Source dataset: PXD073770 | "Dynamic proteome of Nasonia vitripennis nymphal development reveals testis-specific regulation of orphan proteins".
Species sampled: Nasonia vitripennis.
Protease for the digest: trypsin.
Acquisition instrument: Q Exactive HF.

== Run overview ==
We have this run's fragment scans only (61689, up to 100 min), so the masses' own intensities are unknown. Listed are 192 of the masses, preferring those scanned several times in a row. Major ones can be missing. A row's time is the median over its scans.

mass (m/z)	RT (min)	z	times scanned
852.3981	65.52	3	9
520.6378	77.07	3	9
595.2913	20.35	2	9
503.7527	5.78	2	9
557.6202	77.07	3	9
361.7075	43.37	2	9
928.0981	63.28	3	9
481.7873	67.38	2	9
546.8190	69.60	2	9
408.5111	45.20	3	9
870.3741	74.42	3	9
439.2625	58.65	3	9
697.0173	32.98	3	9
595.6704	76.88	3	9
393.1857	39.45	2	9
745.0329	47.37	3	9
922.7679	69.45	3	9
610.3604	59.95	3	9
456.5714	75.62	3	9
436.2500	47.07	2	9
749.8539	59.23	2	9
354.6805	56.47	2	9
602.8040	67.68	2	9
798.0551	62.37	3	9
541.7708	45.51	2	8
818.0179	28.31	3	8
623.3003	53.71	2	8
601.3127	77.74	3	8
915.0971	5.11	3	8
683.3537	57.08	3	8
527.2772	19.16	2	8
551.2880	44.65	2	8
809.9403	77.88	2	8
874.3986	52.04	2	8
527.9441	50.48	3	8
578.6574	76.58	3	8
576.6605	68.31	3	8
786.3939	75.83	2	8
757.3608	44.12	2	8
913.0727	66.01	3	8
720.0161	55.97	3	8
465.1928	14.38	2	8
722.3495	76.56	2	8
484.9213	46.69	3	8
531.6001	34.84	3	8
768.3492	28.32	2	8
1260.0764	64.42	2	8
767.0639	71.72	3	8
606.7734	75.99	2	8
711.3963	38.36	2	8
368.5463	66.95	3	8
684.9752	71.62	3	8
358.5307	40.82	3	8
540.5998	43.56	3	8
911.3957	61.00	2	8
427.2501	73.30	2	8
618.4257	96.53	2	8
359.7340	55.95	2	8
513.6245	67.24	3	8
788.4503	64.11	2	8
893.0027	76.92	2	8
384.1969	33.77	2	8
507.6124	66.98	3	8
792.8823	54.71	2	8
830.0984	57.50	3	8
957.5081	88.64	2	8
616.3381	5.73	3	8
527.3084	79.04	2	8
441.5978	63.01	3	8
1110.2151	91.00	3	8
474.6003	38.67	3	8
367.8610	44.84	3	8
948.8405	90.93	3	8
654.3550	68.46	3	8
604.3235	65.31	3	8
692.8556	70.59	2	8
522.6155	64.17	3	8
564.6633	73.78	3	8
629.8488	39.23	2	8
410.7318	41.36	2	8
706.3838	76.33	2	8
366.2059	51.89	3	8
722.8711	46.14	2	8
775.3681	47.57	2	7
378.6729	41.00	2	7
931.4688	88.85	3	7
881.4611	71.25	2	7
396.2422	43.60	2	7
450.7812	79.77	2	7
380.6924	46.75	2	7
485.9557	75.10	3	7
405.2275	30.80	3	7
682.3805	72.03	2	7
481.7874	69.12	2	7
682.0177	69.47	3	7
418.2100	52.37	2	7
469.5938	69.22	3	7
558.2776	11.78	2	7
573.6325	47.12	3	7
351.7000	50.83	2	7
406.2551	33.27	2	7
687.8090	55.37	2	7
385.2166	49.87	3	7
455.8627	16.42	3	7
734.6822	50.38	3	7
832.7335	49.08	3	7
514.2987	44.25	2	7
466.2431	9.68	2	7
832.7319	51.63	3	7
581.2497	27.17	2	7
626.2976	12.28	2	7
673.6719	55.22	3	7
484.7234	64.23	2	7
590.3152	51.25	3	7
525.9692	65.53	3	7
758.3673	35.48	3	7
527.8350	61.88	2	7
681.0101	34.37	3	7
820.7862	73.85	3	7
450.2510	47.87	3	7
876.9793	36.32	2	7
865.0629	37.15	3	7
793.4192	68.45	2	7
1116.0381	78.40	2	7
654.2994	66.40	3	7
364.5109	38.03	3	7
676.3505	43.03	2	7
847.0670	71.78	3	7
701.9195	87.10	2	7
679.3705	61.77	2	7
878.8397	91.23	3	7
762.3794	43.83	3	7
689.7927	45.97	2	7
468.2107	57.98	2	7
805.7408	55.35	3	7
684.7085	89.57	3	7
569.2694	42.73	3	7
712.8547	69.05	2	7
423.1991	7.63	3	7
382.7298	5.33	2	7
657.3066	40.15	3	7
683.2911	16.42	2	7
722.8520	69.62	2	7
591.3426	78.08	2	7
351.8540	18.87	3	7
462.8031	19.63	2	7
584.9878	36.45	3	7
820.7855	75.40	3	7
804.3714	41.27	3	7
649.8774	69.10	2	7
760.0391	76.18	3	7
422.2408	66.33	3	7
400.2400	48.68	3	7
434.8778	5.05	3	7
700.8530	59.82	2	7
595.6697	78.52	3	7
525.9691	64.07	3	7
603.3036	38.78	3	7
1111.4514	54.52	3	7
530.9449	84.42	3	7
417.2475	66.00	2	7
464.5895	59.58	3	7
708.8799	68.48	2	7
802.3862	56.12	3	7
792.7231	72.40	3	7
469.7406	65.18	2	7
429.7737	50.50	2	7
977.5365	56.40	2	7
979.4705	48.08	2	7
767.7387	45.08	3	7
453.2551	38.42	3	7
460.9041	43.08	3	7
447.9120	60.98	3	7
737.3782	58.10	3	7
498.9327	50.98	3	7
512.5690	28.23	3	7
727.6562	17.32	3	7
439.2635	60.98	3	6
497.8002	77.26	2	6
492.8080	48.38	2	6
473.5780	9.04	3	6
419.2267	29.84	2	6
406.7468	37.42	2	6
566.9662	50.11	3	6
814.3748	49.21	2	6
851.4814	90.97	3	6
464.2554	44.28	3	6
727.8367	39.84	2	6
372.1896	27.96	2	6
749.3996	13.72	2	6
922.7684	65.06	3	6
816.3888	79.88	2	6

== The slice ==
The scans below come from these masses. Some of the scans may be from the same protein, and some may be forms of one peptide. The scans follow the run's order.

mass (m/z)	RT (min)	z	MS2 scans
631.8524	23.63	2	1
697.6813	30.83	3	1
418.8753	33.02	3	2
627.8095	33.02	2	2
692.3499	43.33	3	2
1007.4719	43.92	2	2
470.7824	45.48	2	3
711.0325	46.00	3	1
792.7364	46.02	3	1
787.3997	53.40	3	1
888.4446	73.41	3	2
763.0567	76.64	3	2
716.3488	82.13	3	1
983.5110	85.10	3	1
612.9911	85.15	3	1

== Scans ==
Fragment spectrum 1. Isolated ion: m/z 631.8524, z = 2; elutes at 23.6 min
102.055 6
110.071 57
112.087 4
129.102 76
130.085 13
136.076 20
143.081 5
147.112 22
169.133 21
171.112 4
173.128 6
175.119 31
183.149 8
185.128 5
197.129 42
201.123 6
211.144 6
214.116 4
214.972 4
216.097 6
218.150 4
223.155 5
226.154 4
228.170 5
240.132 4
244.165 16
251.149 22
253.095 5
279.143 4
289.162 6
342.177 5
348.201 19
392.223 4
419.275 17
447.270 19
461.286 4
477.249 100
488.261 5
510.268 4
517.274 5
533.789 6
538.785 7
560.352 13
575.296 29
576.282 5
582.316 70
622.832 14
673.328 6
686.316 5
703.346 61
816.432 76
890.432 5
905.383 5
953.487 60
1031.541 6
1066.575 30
Match: VPIHLQSAQNR (high, 99%)
Protein: dihydropyrimidinase (A0A7M7H885)
Labelled peaks:
m/z 110.071: imm(H)
m/z 112.087: imm(R-17)
m/z 169.133: a2
m/z 175.119: y1
m/z 183.149: int(PI-28)
m/z 197.129: b2
m/z 211.144: int(PI)
m/z 216.097: int(QS)
m/z 223.155: int(IH-28)
m/z 251.149: int(IH)
m/z 279.143: y5-18^2+
m/z 289.162: y2
m/z 348.201: int(PIH)
m/z 419.275: a4
m/z 447.270: b4
m/z 461.286: int(PIHL)
m/z 477.249: y8^2+
m/z 488.261: y4
m/z 533.789: y9^2+
m/z 560.352: b5
m/z 575.296: y5
m/z 582.316: y10^2+
m/z 686.316: y6-17
m/z 703.346: y6
m/z 816.432: y7
m/z 953.487: y8
m/z 1066.575: y9

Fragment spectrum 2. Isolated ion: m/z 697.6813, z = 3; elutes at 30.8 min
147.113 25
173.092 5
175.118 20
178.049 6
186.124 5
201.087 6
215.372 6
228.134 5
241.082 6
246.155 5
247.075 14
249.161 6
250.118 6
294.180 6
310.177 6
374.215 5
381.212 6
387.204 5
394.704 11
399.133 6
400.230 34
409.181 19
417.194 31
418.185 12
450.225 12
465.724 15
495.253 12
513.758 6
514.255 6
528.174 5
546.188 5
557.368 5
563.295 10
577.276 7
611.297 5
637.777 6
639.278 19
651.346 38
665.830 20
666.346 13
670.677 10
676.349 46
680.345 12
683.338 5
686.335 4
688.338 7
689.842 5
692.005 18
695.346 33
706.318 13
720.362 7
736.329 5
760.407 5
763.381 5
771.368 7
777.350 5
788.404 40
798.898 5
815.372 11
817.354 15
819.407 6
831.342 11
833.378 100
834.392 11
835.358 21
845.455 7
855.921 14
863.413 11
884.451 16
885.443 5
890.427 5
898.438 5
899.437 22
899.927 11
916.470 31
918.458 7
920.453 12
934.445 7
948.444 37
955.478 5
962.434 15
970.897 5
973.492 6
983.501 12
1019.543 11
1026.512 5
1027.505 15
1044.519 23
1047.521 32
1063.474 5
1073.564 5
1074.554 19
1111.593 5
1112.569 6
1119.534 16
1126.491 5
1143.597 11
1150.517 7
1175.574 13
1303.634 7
Match: TREEM[+15.9949]ATLVQQHGVNSFK (high, 99%)
Protein: dihydropyrimidinase (A0A7M7H885)
Labelled peaks:
m/z 147.113: y1
m/z 173.092: int(AT)
m/z 228.134: int(VQ)
m/z 294.180: y2
m/z 381.212: y3
m/z 387.204: b3
m/z 394.704: y7^2+
m/z 409.181: b7-18^2+
m/z 418.185: b7^2+
m/z 450.225: y8-17^2+
m/z 465.724: b8-18^2+
m/z 495.253: y4
m/z 513.758: y9-18^2+
m/z 514.255: y9-17^2+
m/z 563.295: y10-18^2+
m/z 651.346: y6
m/z 676.349: precursor-64^3+
m/z 692.005: precursor-17^3+
m/z 771.368: y7-17
m/z 788.404: y7
m/z 798.898: b14^2+
m/z 817.354: b7-18
m/z 835.358: b7
m/z 855.921: b15^2+
m/z 884.451: b8-64
m/z 890.427: b16-18^2+
m/z 898.438: y8-18
m/z 899.437: b16^2+
m/z 916.470: y8
m/z 920.453: a8
m/z 948.444: b8
m/z 1026.512: y9-18
m/z 1027.505: y9-17
m/z 1044.519: y9
m/z 1047.521: b9
m/z 1143.597: y10
m/z 1175.574: b10
m/z 1303.634: b11

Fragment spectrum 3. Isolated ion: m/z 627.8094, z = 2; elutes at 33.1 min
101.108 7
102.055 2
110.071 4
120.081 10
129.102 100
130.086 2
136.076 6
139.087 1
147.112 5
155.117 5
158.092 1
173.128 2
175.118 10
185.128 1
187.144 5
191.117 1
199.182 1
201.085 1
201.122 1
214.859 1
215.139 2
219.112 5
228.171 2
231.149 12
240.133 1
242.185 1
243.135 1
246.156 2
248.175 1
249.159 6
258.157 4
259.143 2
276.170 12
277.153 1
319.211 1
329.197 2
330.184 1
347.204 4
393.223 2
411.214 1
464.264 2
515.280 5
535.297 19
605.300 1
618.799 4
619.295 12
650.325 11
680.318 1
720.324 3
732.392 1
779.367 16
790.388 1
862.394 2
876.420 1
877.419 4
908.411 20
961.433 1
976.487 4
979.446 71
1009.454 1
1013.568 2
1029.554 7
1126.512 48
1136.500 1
Match: KFAEEDAAFAR (high, 99%)
Protein: dihydropyrimidinase (A0A7M7H885)
Labelled peaks:
m/z 101.108: a1
m/z 102.055: imm(E)
m/z 120.081: imm(F)
m/z 158.092: y1-17
m/z 175.118: y1
m/z 191.117: int(FA-28)
m/z 201.085: int(AE)
m/z 219.112: int(FA)
m/z 246.156: y2
m/z 248.175: a2
m/z 258.157: b2-18
m/z 259.143: b2-17
m/z 276.170: b2
m/z 319.211: a3
m/z 329.197: b3-18
m/z 330.184: b3-17
m/z 347.204: b3
m/z 393.223: y3
m/z 464.264: y4
m/z 535.297: y5
m/z 605.300: b5
m/z 618.799: precursor-18^2+
m/z 619.295: precursor-17^2+
m/z 650.325: y6
m/z 720.324: b6
m/z 779.367: y7
m/z 862.394: b8
m/z 908.411: y8
m/z 961.433: y9-18
m/z 979.446: y9
m/z 1009.454: b9
m/z 1126.512: y10

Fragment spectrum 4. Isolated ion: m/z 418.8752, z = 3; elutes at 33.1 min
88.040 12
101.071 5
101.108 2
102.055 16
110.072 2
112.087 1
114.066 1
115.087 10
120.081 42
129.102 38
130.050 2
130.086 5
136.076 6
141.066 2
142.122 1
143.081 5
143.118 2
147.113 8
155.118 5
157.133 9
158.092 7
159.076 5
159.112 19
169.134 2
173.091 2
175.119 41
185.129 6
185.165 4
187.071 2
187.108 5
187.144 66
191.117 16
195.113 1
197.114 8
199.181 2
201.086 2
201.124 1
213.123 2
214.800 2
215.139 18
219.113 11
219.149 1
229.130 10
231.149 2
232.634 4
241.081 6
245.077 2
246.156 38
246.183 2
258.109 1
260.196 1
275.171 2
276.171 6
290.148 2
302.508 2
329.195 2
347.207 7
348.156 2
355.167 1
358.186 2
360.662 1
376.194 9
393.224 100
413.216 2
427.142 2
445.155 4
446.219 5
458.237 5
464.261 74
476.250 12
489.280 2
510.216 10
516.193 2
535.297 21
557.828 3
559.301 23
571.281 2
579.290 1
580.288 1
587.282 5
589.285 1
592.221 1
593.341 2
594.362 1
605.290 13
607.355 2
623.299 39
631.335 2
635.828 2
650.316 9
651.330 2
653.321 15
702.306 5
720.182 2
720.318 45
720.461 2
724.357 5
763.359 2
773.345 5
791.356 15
Same neutral mass as scan 3, in a different charge state and at about the same time. Shared peaks include that scan's b3, b5, b6, y1, y2, y3, y4 and y5.
Match: KFAEEDAAFAR (high, 99%)
Protein: dihydropyrimidinase (A0A7M7H885)
Labelled peaks:
m/z 88.040: imm(D)
m/z 101.108: a1
m/z 102.055: imm(E)
m/z 112.087: imm(R-17)
m/z 115.087: int(AA-28)
m/z 120.081: imm(F)
m/z 143.081: int(AA)
m/z 158.092: y1-17
m/z 159.076: int(DA-28)
m/z 173.091: int(AE-28)
m/z 175.119: y1
m/z 187.071: int(DA)
m/z 191.117: int(FA-28)
m/z 197.114: y3^2+
m/z 201.086: int(AE)
m/z 219.113: int(FA)
m/z 229.130: y2-17
m/z 232.634: y4^2+
m/z 245.077: int(ED)
m/z 246.156: y2
m/z 258.109: int(DAA)
m/z 276.171: b2
m/z 290.148: int(AAF)
m/z 329.195: b3-18
m/z 347.207: b3
m/z 348.156: int(FAE)
m/z 360.662: b6^2+
m/z 376.194: y3-17
m/z 393.224: y3
m/z 445.155: int(AEED)
m/z 458.237: b4-18
m/z 464.261: y4
m/z 476.250: b4
m/z 535.297: y5
m/z 587.282: b5-18
m/z 605.290: b5
m/z 702.306: b6-18
m/z 720.318: b6
m/z 763.359: a7
m/z 773.345: b7-18
m/z 791.356: b7

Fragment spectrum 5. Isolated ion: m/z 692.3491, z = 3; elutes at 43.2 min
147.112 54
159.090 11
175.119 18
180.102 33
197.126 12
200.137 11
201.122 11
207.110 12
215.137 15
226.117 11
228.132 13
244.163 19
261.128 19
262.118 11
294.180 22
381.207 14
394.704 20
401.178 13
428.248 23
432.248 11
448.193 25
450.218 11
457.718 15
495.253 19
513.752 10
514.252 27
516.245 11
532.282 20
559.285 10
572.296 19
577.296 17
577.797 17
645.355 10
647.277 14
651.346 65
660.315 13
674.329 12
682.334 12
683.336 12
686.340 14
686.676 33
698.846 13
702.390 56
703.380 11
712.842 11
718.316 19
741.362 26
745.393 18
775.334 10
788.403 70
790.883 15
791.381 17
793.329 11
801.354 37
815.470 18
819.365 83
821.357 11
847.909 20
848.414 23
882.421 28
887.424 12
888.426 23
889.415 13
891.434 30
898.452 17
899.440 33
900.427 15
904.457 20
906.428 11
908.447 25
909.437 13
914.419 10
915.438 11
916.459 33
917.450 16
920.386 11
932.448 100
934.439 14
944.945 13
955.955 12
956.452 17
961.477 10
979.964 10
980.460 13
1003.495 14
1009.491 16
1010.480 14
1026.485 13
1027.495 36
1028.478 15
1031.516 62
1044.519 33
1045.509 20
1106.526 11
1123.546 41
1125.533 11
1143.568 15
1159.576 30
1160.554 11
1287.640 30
Compared with scan 2, the neutral mass is about 16.00 Da lighter. The peaks in common include that scan's y2, y3, y4, y6, y7, y7^2+, y8 and y9. Shifted by that mass: scan 2's b7 to 819.365, b8 to 932.448, b9 to 1031.516, b10 to 1159.576, b11 to 1287.640.
Match: TREEMATLVQQHGVNSFK (high, 99%)
Protein: dihydropyrimidinase (A0A7M7H885)
Labelled peaks:
m/z 147.112: y1
m/z 197.126: int(TL-18)
m/z 200.137: int(VQ-28)
m/z 215.137: int(TL)
m/z 228.132: int(VQ)
m/z 294.180: y2
m/z 381.207: y3
m/z 394.704: y7^2+
m/z 401.178: b7-18^2+
m/z 450.218: y8-17^2+
m/z 457.718: b8-18^2+
m/z 495.253: y4
m/z 513.752: y9-18^2+
m/z 514.252: y9-17^2+
m/z 516.245: b4
m/z 572.296: y10^2+
m/z 577.296: y5-17
m/z 647.277: b5
m/z 651.346: y6
m/z 686.340: precursor-18^3+
m/z 686.676: precursor-17^3+
m/z 712.842: b12^2+
m/z 718.316: b6
m/z 741.362: b13^2+
m/z 788.403: y7
m/z 790.883: b14^2+
m/z 791.381: b14^2+ isotope
m/z 801.354: b7-18
m/z 819.365: b7
m/z 847.909: b15^2+
m/z 848.414: b15^2+ isotope
m/z 882.421: b16-18^2+
m/z 891.434: b16^2+
m/z 898.452: y8-18
m/z 899.440: y8-17
m/z 900.427: y16-18^2+
m/z 904.457: a8
m/z 909.437: y16^2+
m/z 916.459: y8
m/z 932.448: b8
m/z 955.955: b17-18^2+
m/z 956.452: b17-17^2+
m/z 1027.495: y9-17
m/z 1031.516: b9
m/z 1044.519: y9
m/z 1159.576: b10
m/z 1287.640: b11

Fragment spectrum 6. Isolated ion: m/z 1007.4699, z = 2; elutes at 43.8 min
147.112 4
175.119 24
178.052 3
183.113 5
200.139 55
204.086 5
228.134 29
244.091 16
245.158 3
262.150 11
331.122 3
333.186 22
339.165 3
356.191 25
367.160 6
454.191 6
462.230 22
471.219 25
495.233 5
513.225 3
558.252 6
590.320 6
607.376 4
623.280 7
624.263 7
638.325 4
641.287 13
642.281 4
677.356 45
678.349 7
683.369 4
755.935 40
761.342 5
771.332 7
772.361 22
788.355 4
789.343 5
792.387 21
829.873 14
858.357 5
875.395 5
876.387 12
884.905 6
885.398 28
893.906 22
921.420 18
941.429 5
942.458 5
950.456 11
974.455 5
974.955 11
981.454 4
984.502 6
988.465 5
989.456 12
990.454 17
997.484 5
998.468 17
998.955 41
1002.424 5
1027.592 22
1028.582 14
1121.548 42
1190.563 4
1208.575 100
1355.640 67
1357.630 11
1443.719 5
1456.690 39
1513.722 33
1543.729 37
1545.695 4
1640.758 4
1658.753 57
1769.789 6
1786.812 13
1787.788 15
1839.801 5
Match: NLQDSTFSISEDSKEASR (high, 99%)
Protein: dihydropyrimidinase (A0A7M7H885)
Labelled peaks:
m/z 175.119: y1
m/z 200.139: a2
m/z 228.134: b2
m/z 244.091: int(QD)
m/z 262.150: y2
m/z 331.122: int(QDS)
m/z 333.186: y3
m/z 339.165: b3-17
m/z 356.191: b3
m/z 454.191: b4-17
m/z 462.230: y4
m/z 471.219: b4
m/z 558.252: b5
m/z 590.320: y5
m/z 641.287: b6-18
m/z 642.281: b6-17
m/z 677.356: y6
m/z 772.361: y14^2+
m/z 788.355: b7-18
m/z 789.343: b7-17
m/z 792.387: y7
m/z 829.873: y15^2+
m/z 875.395: b8-18
m/z 876.387: b8-17
m/z 884.905: y16-18^2+
m/z 885.398: y16-17^2+
m/z 893.906: y16^2+
m/z 921.420: y8
m/z 941.429: y17-18^2+
m/z 950.456: y17^2+
m/z 988.465: b9-18
m/z 989.456: b9-17
m/z 990.454: y9-18
m/z 998.468: precursor-18^2+
m/z 998.955: precursor-17^2+
m/z 1121.548: y10
m/z 1190.563: y11-18
m/z 1208.575: y11
m/z 1355.640: y12
m/z 1456.690: y13
m/z 1543.729: y14
m/z 1640.758: y15-18
m/z 1658.753: y15
m/z 1769.789: y16-17
m/z 1786.812: y16
m/z 1839.801: b17

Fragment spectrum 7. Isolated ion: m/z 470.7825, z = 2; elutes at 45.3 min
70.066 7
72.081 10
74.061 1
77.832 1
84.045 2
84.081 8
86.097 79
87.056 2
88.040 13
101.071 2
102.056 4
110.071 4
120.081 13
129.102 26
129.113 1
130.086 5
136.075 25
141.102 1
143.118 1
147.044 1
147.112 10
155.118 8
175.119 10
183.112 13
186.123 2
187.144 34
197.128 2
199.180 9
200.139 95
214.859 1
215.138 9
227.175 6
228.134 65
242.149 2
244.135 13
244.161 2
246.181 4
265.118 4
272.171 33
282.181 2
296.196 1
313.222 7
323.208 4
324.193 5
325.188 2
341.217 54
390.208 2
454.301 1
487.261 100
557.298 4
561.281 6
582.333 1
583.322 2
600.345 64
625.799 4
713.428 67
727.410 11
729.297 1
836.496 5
Match: NLIIPGGTR (high, 99%)
Protein: dihydropyrimidinase (A0A7M7H885)
Labelled peaks:
m/z 70.066: imm(P)
m/z 74.061: imm(T)
m/z 86.097: imm(L/I)
m/z 87.056: a1
m/z 129.113: imm(R)
m/z 175.119: y1
m/z 199.180: int(LI-28)
m/z 200.139: a2
m/z 227.175: int(LI)
m/z 228.134: b2
m/z 244.135: y5^2+
m/z 313.222: a3
m/z 323.208: b3-18
m/z 324.193: b3-17
m/z 325.188: int(IPGG)
m/z 341.217: b3
m/z 390.208: y4
m/z 454.301: b4
m/z 487.261: y5
m/z 582.333: y6-18
m/z 583.322: y6-17
m/z 600.345: y6
m/z 713.428: y7

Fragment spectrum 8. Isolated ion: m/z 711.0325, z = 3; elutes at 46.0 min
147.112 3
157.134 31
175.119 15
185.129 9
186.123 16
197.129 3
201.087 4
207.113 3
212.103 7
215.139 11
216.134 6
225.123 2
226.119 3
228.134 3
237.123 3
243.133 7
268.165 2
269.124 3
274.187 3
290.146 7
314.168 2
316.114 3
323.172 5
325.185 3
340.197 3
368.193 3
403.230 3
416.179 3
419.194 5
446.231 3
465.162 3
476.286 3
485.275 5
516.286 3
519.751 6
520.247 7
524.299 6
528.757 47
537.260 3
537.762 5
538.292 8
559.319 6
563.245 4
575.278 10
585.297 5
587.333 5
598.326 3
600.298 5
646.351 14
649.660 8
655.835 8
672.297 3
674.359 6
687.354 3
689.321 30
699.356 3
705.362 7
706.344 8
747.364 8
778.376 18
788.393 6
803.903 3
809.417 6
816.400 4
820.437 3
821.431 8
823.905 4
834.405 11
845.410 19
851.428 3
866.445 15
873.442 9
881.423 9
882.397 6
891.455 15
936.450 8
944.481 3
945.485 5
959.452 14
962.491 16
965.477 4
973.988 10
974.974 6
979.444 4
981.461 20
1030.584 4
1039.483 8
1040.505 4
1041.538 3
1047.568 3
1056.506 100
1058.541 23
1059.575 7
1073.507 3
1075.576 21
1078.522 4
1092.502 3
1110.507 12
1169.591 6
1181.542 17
Match: AIGKDDFSKIPNGVNGVEDR (high, 99%)
Protein: dihydropyrimidinase (A0A7M7H885)
Labelled peaks:
m/z 157.134: a2
m/z 175.119: y1
m/z 185.129: b2
m/z 186.123: int(GK)
m/z 212.103: int(PN)
m/z 216.134: int(SK)
m/z 269.124: int(PNG)
m/z 290.146: y2
m/z 325.185: int(IPN)
m/z 368.193: int(PNGV)
m/z 416.179: int(GKDD)
m/z 465.162: int(DDFS)
m/z 476.286: int(FSKI)
m/z 485.275: b5
m/z 519.751: y10-18^2+
m/z 520.247: y10-17^2+
m/z 528.757: y10^2+
m/z 538.292: b10^2+
m/z 575.278: y5
m/z 585.297: y11^2+
m/z 600.298: b6
m/z 649.660: y18^3+
m/z 672.297: y6-17
m/z 687.354: y19^3+
m/z 689.321: y6
m/z 705.362: precursor-17^3+
m/z 747.364: b7
m/z 788.393: y7
m/z 823.905: y15^2+
m/z 834.405: b8
m/z 845.410: y8
m/z 881.423: y16^2+
m/z 944.481: b9-18
m/z 959.452: y9
m/z 962.491: b9
m/z 965.477: y18-17^2+
m/z 973.988: y18^2+
m/z 1039.483: y10-17
m/z 1056.506: y10
m/z 1058.541: b10-17
m/z 1075.576: b10
m/z 1169.591: y11

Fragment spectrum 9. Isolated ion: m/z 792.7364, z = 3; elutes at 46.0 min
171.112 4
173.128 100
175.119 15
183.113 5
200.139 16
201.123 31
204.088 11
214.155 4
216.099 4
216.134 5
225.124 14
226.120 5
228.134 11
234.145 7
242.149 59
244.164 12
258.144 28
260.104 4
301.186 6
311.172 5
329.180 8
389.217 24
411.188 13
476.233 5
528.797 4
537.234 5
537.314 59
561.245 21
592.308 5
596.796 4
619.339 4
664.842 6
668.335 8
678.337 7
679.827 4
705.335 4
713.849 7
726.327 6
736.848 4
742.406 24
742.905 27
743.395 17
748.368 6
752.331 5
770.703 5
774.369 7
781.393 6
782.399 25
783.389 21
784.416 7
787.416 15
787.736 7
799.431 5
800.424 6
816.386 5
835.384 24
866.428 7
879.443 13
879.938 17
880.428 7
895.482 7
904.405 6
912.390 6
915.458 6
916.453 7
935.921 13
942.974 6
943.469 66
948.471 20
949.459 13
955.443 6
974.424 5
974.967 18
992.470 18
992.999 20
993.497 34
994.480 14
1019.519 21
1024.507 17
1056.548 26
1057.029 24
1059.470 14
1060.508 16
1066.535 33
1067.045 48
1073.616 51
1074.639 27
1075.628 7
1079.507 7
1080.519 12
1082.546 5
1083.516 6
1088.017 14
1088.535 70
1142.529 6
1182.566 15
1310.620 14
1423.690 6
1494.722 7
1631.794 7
Match: SLGAVAM[+15.9949]VHAENGDLIYENTKK (high, 99%)
Protein: dihydropyrimidinase (A0A7M7H885)
Labelled peaks:
m/z 173.128: a2
m/z 183.113: b2-18
m/z 201.123: b2
m/z 228.134: int(GAV)
m/z 242.149: int(LGA)
m/z 258.144: b3
m/z 301.186: a4
m/z 311.172: b4-18
m/z 329.180: b4
m/z 619.339: y5
m/z 782.399: y6
m/z 895.482: y7
m/z 942.974: y17-64^2+
m/z 974.967: y17^2+
m/z 992.470: b19-17^2+
m/z 1024.507: y18^2+
m/z 1088.535: y20^2+
m/z 1423.690: y12
m/z 1494.722: y13
m/z 1631.794: y14

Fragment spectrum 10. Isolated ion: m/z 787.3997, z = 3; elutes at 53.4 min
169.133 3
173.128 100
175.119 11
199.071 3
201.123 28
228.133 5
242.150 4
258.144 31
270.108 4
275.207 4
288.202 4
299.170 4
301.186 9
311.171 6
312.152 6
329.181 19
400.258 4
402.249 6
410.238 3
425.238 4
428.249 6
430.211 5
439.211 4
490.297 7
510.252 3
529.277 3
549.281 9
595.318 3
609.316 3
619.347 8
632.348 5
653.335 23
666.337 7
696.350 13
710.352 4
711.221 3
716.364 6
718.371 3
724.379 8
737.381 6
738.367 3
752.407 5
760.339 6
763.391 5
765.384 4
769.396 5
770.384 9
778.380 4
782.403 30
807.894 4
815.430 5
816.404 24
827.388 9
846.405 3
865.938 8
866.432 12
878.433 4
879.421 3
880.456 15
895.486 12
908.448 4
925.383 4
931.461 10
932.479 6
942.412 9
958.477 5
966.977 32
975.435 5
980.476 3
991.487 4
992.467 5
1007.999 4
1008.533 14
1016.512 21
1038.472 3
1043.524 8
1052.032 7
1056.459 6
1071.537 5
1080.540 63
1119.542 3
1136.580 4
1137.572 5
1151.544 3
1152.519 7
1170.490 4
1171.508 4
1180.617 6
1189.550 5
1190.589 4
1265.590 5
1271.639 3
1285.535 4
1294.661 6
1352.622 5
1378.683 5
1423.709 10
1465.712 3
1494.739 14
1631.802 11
Relative to scan 9, this peptide measures about 16.01 Da lighter. Recurring here: that scan's b2, b3, b4, y6, y7, y12, y13 and y14. Moved by the same mass, divided by the ion's charge: scan 9's y17^2+ to 966.977, y18^2+ to 1016.512, y20^2+ to 1080.540.
Match: SLGAVAMVHAENGDLIYENTKK (high, 99%)
Protein: dihydropyrimidinase (A0A7M7H885)
Labelled peaks:
m/z 173.128: a2
m/z 201.123: b2
m/z 228.133: int(GAV)
m/z 242.150: int(LGA)
m/z 258.144: b3
m/z 275.207: y2
m/z 299.170: int(GAVA)
m/z 301.186: a4
m/z 311.171: b4-18
m/z 329.181: b4
m/z 400.258: a5
m/z 410.238: b5-18
m/z 428.249: b5
m/z 439.211: int(AMVH)
m/z 490.297: y4
m/z 765.384: y6-17
m/z 782.403: y6
m/z 807.894: y14-17^2+
m/z 816.404: y14^2+
m/z 865.938: y15^2+
m/z 866.432: y15^2+ isotope
m/z 895.486: y7
m/z 931.461: y16^2+
m/z 966.977: y17^2+
m/z 1007.999: y18-17^2+
m/z 1016.512: y18^2+
m/z 1043.524: y19-17^2+
m/z 1052.032: y19^2+
m/z 1071.537: y20-18^2+
m/z 1080.540: y20^2+
m/z 1180.617: y10
m/z 1294.661: y11
m/z 1352.622: b14
m/z 1423.709: y12
m/z 1465.712: b15
m/z 1494.739: y13
m/z 1631.802: y14

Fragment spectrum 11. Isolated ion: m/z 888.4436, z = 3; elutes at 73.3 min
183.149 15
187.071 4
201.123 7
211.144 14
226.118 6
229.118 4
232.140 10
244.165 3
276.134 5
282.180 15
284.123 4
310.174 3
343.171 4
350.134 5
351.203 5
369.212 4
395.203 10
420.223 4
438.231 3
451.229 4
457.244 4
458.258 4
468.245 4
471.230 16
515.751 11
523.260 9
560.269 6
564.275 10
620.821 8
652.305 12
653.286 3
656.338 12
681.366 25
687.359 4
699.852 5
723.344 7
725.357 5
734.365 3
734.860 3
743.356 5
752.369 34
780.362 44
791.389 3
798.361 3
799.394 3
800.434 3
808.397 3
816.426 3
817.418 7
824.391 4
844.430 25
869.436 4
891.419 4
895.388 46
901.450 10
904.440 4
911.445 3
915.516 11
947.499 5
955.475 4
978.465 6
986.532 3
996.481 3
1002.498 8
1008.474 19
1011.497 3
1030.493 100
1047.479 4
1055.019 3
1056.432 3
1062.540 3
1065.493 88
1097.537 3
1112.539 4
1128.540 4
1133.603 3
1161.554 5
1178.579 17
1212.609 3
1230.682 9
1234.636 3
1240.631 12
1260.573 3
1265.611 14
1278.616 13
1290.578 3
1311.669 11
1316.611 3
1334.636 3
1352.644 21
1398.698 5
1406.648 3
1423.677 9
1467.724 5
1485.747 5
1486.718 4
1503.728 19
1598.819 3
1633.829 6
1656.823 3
Match: RADGAPIYGEPLASSLGIDGAEQYGR (high, 99%)
Protein: dihydropyrimidinase (A0A7M7H885)
Labelled peaks:
m/z 183.149: int(PI-28)
m/z 187.071: int(AD)
m/z 201.123: int(SL)
m/z 211.144: int(PI)
m/z 226.118: int(GAP)
m/z 229.118: int(ID)
m/z 232.140: y2
m/z 276.134: b6-17^2+
m/z 282.180: int(API)
m/z 284.123: int(GEP)
m/z 343.171: b3
m/z 350.134: int(YGE)
m/z 369.212: int(PLAS)
m/z 395.203: y3
m/z 451.229: b9^2+
m/z 471.230: b5
m/z 515.751: b10^2+
m/z 523.260: y4
m/z 560.269: int(PIYGE)
m/z 564.275: b11^2+
m/z 620.821: b12^2+
m/z 652.305: y5
m/z 656.338: b13^2+
m/z 681.366: b7
m/z 699.852: b14^2+
m/z 723.344: y6
m/z 734.365: b15-18^2+
m/z 734.860: b15-17^2+
m/z 780.362: y7
m/z 817.418: y16^2+
m/z 844.430: b8
m/z 895.388: y8
m/z 901.450: b9
m/z 1002.498: a10
m/z 1008.474: y9
m/z 1030.493: b10
m/z 1047.479: y10-18
m/z 1065.493: y10
m/z 1161.554: y11-17
m/z 1178.579: y11
m/z 1240.631: b12
m/z 1265.611: y12
m/z 1311.669: b13
m/z 1334.636: y13-18
m/z 1352.644: y13
m/z 1398.698: b14
m/z 1406.648: y14-17
m/z 1423.677: y14
m/z 1467.724: b15-18
m/z 1598.819: b16
m/z 1633.829: y16

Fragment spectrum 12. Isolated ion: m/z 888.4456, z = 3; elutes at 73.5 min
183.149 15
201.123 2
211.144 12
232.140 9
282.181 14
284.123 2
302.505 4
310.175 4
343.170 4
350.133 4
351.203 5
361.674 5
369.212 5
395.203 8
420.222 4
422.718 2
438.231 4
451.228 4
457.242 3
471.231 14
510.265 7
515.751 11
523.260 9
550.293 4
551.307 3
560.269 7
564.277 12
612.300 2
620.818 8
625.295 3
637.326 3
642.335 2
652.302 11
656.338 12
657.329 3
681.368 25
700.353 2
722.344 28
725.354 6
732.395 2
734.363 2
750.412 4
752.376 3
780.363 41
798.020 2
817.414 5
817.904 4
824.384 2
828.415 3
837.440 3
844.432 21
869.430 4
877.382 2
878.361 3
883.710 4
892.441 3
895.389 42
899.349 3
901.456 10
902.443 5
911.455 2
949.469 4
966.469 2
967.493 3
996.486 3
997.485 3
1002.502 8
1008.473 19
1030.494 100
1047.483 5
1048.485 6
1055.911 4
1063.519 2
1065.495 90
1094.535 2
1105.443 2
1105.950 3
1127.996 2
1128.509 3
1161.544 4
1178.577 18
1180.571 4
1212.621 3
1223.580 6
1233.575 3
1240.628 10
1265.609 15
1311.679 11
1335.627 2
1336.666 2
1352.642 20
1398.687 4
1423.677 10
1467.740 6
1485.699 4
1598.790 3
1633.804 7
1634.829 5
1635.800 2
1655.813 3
Same precursor as scan 11 and at about the same time. The peaks in common include scan 11's y9, y10, y11, y12, y13, y14, y16 and y16^2+.
Match: RADGAPIYGEPLASSLGIDGAEQYGR (fairly high, 90%)
Protein: dihydropyrimidinase (A0A7M7H885)
Labelled peaks:
m/z 183.149: int(PI-28)
m/z 201.123: int(SL)
m/z 211.144: int(PI)
m/z 232.140: y2
m/z 282.181: int(API)
m/z 284.123: int(GEP)
m/z 343.170: b3
m/z 350.133: int(YGE)
m/z 369.212: int(PLAS)
m/z 395.203: y3
m/z 422.718: b8^2+
m/z 451.228: b9^2+
m/z 471.231: b5
m/z 515.751: b10^2+
m/z 523.260: y4
m/z 560.269: int(PIYGE)
m/z 564.277: b11^2+
m/z 612.300: b12-17^2+
m/z 620.818: b12^2+
m/z 652.302: y5
m/z 656.338: b13^2+
m/z 681.368: b7
m/z 734.363: b15-18^2+
m/z 780.363: y7
m/z 817.414: y16^2+
m/z 828.415: b17^2+
m/z 844.432: b8
m/z 877.382: y8-18
m/z 878.361: y8-17
m/z 895.389: y8
m/z 901.456: b9
m/z 1002.502: a10
m/z 1008.473: y9
m/z 1030.494: b10
m/z 1047.483: y10-18
m/z 1048.485: y10-18 isotope
m/z 1065.495: y10
m/z 1161.544: y11-17
m/z 1178.577: y11
m/z 1240.628: b12
m/z 1265.609: y12
m/z 1311.679: b13
m/z 1335.627: y13-17
m/z 1352.642: y13
m/z 1398.687: b14
m/z 1423.677: y14
m/z 1633.804: y16

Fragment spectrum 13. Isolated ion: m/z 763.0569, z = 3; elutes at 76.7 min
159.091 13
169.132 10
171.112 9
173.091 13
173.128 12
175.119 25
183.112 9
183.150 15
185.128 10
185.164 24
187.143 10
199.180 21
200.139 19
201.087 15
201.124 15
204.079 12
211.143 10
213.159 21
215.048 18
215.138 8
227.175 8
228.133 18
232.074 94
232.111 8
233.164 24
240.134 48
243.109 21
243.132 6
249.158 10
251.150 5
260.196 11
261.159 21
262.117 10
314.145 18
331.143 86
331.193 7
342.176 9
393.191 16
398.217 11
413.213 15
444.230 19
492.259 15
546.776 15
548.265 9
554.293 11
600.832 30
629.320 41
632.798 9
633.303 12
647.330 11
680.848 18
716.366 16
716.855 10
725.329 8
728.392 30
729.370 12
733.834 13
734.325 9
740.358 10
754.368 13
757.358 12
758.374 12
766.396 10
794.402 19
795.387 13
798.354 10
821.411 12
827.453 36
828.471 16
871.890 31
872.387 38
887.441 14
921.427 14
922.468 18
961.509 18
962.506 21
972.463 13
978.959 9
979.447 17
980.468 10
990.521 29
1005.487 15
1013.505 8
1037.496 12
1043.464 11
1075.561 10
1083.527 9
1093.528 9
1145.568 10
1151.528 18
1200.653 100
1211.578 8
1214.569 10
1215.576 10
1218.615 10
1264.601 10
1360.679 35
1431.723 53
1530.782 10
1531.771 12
Match: AC[+57.0215]VIANQVAC[+57.0215]PLYVVHVMSR (high, 99%)
Protein: a variant or close relative of dihydropyrimidinase (A0A7M7H885)
Labelled peaks:
m/z 171.112: int(VA)
m/z 175.119: y1
m/z 183.150: int(PL-28)
m/z 185.128: int(IA)
m/z 185.164: int(VI-28)
m/z 200.139: int(QV-28)
m/z 204.079: a2
m/z 211.143: int(PL)
m/z 213.159: int(VI)
m/z 228.133: int(QV)
m/z 232.074: b2
m/z 243.109: int(NQ)
m/z 314.145: int(ANQ)
m/z 331.143: b3
m/z 342.176: int(NQV)
m/z 393.191: y3
m/z 413.213: int(ANQV)
m/z 444.230: b4
m/z 492.259: y4
m/z 600.832: y10^2+
m/z 680.848: y11^2+
m/z 716.366: y12^2+
m/z 728.392: y6
m/z 729.370: a7
m/z 757.358: b7
m/z 821.411: y14-17^2+
m/z 827.453: y7
m/z 922.468: y16^2+
m/z 990.521: y8
m/z 1013.505: b18^2+
m/z 1200.653: y10
m/z 1360.679: y11
m/z 1431.723: y12
m/z 1530.782: y13

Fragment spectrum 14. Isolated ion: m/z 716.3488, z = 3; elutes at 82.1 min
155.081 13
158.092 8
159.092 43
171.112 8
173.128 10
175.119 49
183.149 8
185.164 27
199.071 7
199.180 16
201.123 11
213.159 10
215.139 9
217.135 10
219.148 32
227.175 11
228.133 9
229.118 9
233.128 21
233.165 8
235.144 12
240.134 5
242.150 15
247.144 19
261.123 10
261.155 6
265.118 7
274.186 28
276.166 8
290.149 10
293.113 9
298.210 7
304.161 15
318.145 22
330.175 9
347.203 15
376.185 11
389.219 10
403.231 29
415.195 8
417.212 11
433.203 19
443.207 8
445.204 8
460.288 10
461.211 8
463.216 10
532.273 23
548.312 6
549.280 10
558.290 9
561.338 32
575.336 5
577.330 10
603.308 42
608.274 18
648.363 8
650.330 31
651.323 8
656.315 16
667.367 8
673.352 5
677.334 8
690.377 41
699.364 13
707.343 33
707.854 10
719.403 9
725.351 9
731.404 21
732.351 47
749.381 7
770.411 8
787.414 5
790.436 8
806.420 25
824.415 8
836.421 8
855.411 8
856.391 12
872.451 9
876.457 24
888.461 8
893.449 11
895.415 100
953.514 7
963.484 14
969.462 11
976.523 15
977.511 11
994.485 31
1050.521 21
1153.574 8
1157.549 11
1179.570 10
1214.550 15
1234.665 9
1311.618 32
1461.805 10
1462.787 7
Match: FVESLPYPGYVYEAVEER (high, 99%)
Protein: dihydropyrimidinase (A0A7M7H885)
Labelled peaks:
m/z 158.092: y1-17
m/z 175.119: y1
m/z 219.148: a2
m/z 247.144: b2
m/z 304.161: y2
m/z 318.145: int(YPG)
m/z 376.185: b3
m/z 415.195: y3-18
m/z 417.212: int(PGYV)
m/z 433.203: y3
m/z 445.204: b4-18
m/z 463.216: b4
m/z 532.273: y4
m/z 558.290: b5-18
m/z 603.308: y5
m/z 656.315: y11^2+
m/z 673.352: b6
m/z 732.351: y6
m/z 836.421: b7
m/z 895.415: y7
m/z 994.485: y8
m/z 1157.549: y9
m/z 1311.618: y11

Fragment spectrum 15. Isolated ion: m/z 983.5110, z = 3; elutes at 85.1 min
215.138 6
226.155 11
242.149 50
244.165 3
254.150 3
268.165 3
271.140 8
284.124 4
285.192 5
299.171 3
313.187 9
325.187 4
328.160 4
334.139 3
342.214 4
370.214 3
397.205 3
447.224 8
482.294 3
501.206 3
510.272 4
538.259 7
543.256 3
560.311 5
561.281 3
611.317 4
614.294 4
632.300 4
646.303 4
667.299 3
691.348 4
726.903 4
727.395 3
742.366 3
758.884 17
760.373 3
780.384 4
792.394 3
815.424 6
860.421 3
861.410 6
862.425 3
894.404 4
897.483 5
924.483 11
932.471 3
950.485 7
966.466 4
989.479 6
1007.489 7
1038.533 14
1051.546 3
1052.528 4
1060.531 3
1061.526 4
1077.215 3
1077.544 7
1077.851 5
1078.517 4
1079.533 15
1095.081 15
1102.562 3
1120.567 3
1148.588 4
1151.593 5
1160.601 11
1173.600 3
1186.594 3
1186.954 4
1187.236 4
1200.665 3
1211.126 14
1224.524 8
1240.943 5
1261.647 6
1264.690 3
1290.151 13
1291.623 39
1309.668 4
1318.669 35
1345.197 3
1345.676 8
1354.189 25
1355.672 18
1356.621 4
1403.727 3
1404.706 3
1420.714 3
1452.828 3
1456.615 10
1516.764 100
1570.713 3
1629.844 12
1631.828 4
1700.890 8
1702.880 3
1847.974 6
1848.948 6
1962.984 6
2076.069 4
Match: AAVAGGTTMIIDFAIPKPDEGLLEAYER (high, 99%)
Protein: dihydropyrimidinase (A0A7M7H885)
Labelled peaks:
m/z 226.155: int(PK)
m/z 242.149: b3
m/z 285.192: a4
m/z 299.171: int(AVAG)
m/z 313.187: b4
m/z 334.139: int(DFA)
m/z 342.214: a5
m/z 370.214: b5
m/z 447.224: int(IDFA)
m/z 510.272: b7-18
m/z 538.259: y4
m/z 611.317: b8-18
m/z 646.303: y11^2+
m/z 667.299: y5
m/z 742.366: b9-18
m/z 758.884: y13^2+
m/z 760.373: b9
m/z 780.384: y6
m/z 815.424: y14^2+
m/z 924.483: y16^2+
m/z 932.471: y8-18
m/z 950.485: y8
m/z 1038.533: y18^2+
m/z 1061.526: y9-18
m/z 1079.533: y9
m/z 1095.081: y19^2+
m/z 1151.593: y20-18^2+
m/z 1160.601: y20^2+
m/z 1211.126: y21^2+
m/z 1261.647: y22^2+
m/z 1290.151: y23^2+
m/z 1291.623: y11
m/z 1309.668: y24-18^2+
m/z 1318.669: y24^2+
m/z 1345.197: y25-18^2+
m/z 1345.676: y25-17^2+
m/z 1354.189: y25^2+
m/z 1403.727: y26^2+
m/z 1516.764: y13
m/z 1629.844: y14
m/z 1700.890: y15
m/z 1847.974: y16
m/z 1962.984: y17
m/z 2076.069: y18

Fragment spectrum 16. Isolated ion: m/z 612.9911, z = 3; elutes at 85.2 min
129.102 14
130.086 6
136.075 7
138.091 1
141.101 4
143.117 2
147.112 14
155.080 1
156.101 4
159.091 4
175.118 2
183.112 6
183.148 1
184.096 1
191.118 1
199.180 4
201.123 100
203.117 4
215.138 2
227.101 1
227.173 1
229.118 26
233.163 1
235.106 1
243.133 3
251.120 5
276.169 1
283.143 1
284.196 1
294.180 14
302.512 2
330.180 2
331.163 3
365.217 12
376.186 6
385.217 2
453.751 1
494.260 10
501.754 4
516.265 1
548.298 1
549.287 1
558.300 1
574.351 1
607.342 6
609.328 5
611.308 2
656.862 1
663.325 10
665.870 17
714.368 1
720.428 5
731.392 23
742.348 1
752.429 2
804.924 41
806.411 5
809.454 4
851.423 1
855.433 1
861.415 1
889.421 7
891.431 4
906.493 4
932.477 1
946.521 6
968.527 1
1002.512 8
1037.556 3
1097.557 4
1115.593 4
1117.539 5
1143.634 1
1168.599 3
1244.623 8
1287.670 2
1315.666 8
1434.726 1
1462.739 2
Match: DLFMLRDPELIEAFK (high, 99%)
Protein: dihydropyrimidinase (A0A7M7H885)
Labelled peaks:
m/z 129.102: y1-18
m/z 130.086: y1-17
m/z 147.112: y1
m/z 183.112: y3^2+
m/z 199.180: int(LI-28)
m/z 201.123: a2
m/z 215.138: int(EL-28)
m/z 227.101: int(PE)
m/z 227.173: int(LI)
m/z 229.118: b2
m/z 243.133: int(EL)
m/z 276.169: y2-18
m/z 294.180: y2
m/z 365.217: y3
m/z 376.186: b3
m/z 385.217: int(LRD)
m/z 494.260: y4
m/z 548.298: int(FMLR)
m/z 607.342: y5
m/z 609.328: y10^2+
m/z 656.862: y11-18^2+
m/z 665.870: y11^2+
m/z 720.428: y6
m/z 731.392: y12^2+
m/z 804.924: y13^2+
m/z 891.431: b7
m/z 946.521: y8
m/z 1117.539: b9

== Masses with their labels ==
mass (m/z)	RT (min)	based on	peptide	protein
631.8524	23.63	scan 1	VPIHLQSAQNR	dihydropyrimidinase (A0A7M7H885)
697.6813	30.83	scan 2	TREEM[+15.9949]ATLVQQHGVNSFK	dihydropyrimidinase (A0A7M7H885)
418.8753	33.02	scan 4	KFAEEDAAFAR	dihydropyrimidinase (A0A7M7H885)
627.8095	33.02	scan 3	KFAEEDAAFAR	dihydropyrimidinase (A0A7M7H885)
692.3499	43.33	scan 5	TREEMATLVQQHGVNSFK	dihydropyrimidinase (A0A7M7H885)
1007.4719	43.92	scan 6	NLQDSTFSISEDSKEASR	dihydropyrimidinase (A0A7M7H885)
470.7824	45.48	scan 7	NLIIPGGTR	dihydropyrimidinase (A0A7M7H885)
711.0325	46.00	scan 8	AIGKDDFSKIPNGVNGVEDR	dihydropyrimidinase (A0A7M7H885)
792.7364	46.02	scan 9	SLGAVAM[+15.9949]VHAENGDLIYENTKK	dihydropyrimidinase (A0A7M7H885)
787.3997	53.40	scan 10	SLGAVAMVHAENGDLIYENTKK	dihydropyrimidinase (A0A7M7H885)
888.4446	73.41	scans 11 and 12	RADGAPIYGEPLASSLGIDGAEQYGR	dihydropyrimidinase (A0A7M7H885)
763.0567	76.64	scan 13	AC[+57.0215]VIANQVAC[+57.0215]PLYVVHVMSR	a variant or close relative of dihydropyrimidinase (A0A7M7H885)
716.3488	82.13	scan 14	FVESLPYPGYVYEAVEER	dihydropyrimidinase (A0A7M7H885)
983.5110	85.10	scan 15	AAVAGGTTMIIDFAIPKPDEGLLEAYER	dihydropyrimidinase (A0A7M7H885)
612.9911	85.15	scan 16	DLFMLRDPELIEAFK	dihydropyrimidinase (A0A7M7H885)

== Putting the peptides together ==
- Scans 1, 2, 3, 4, 5, 6, 7, 8, 9, 10, 11, 12, 13, 14, 15 and 16: 12 peptides of dihydropyrimidinase (A0A7M7H885) or of its close relatives.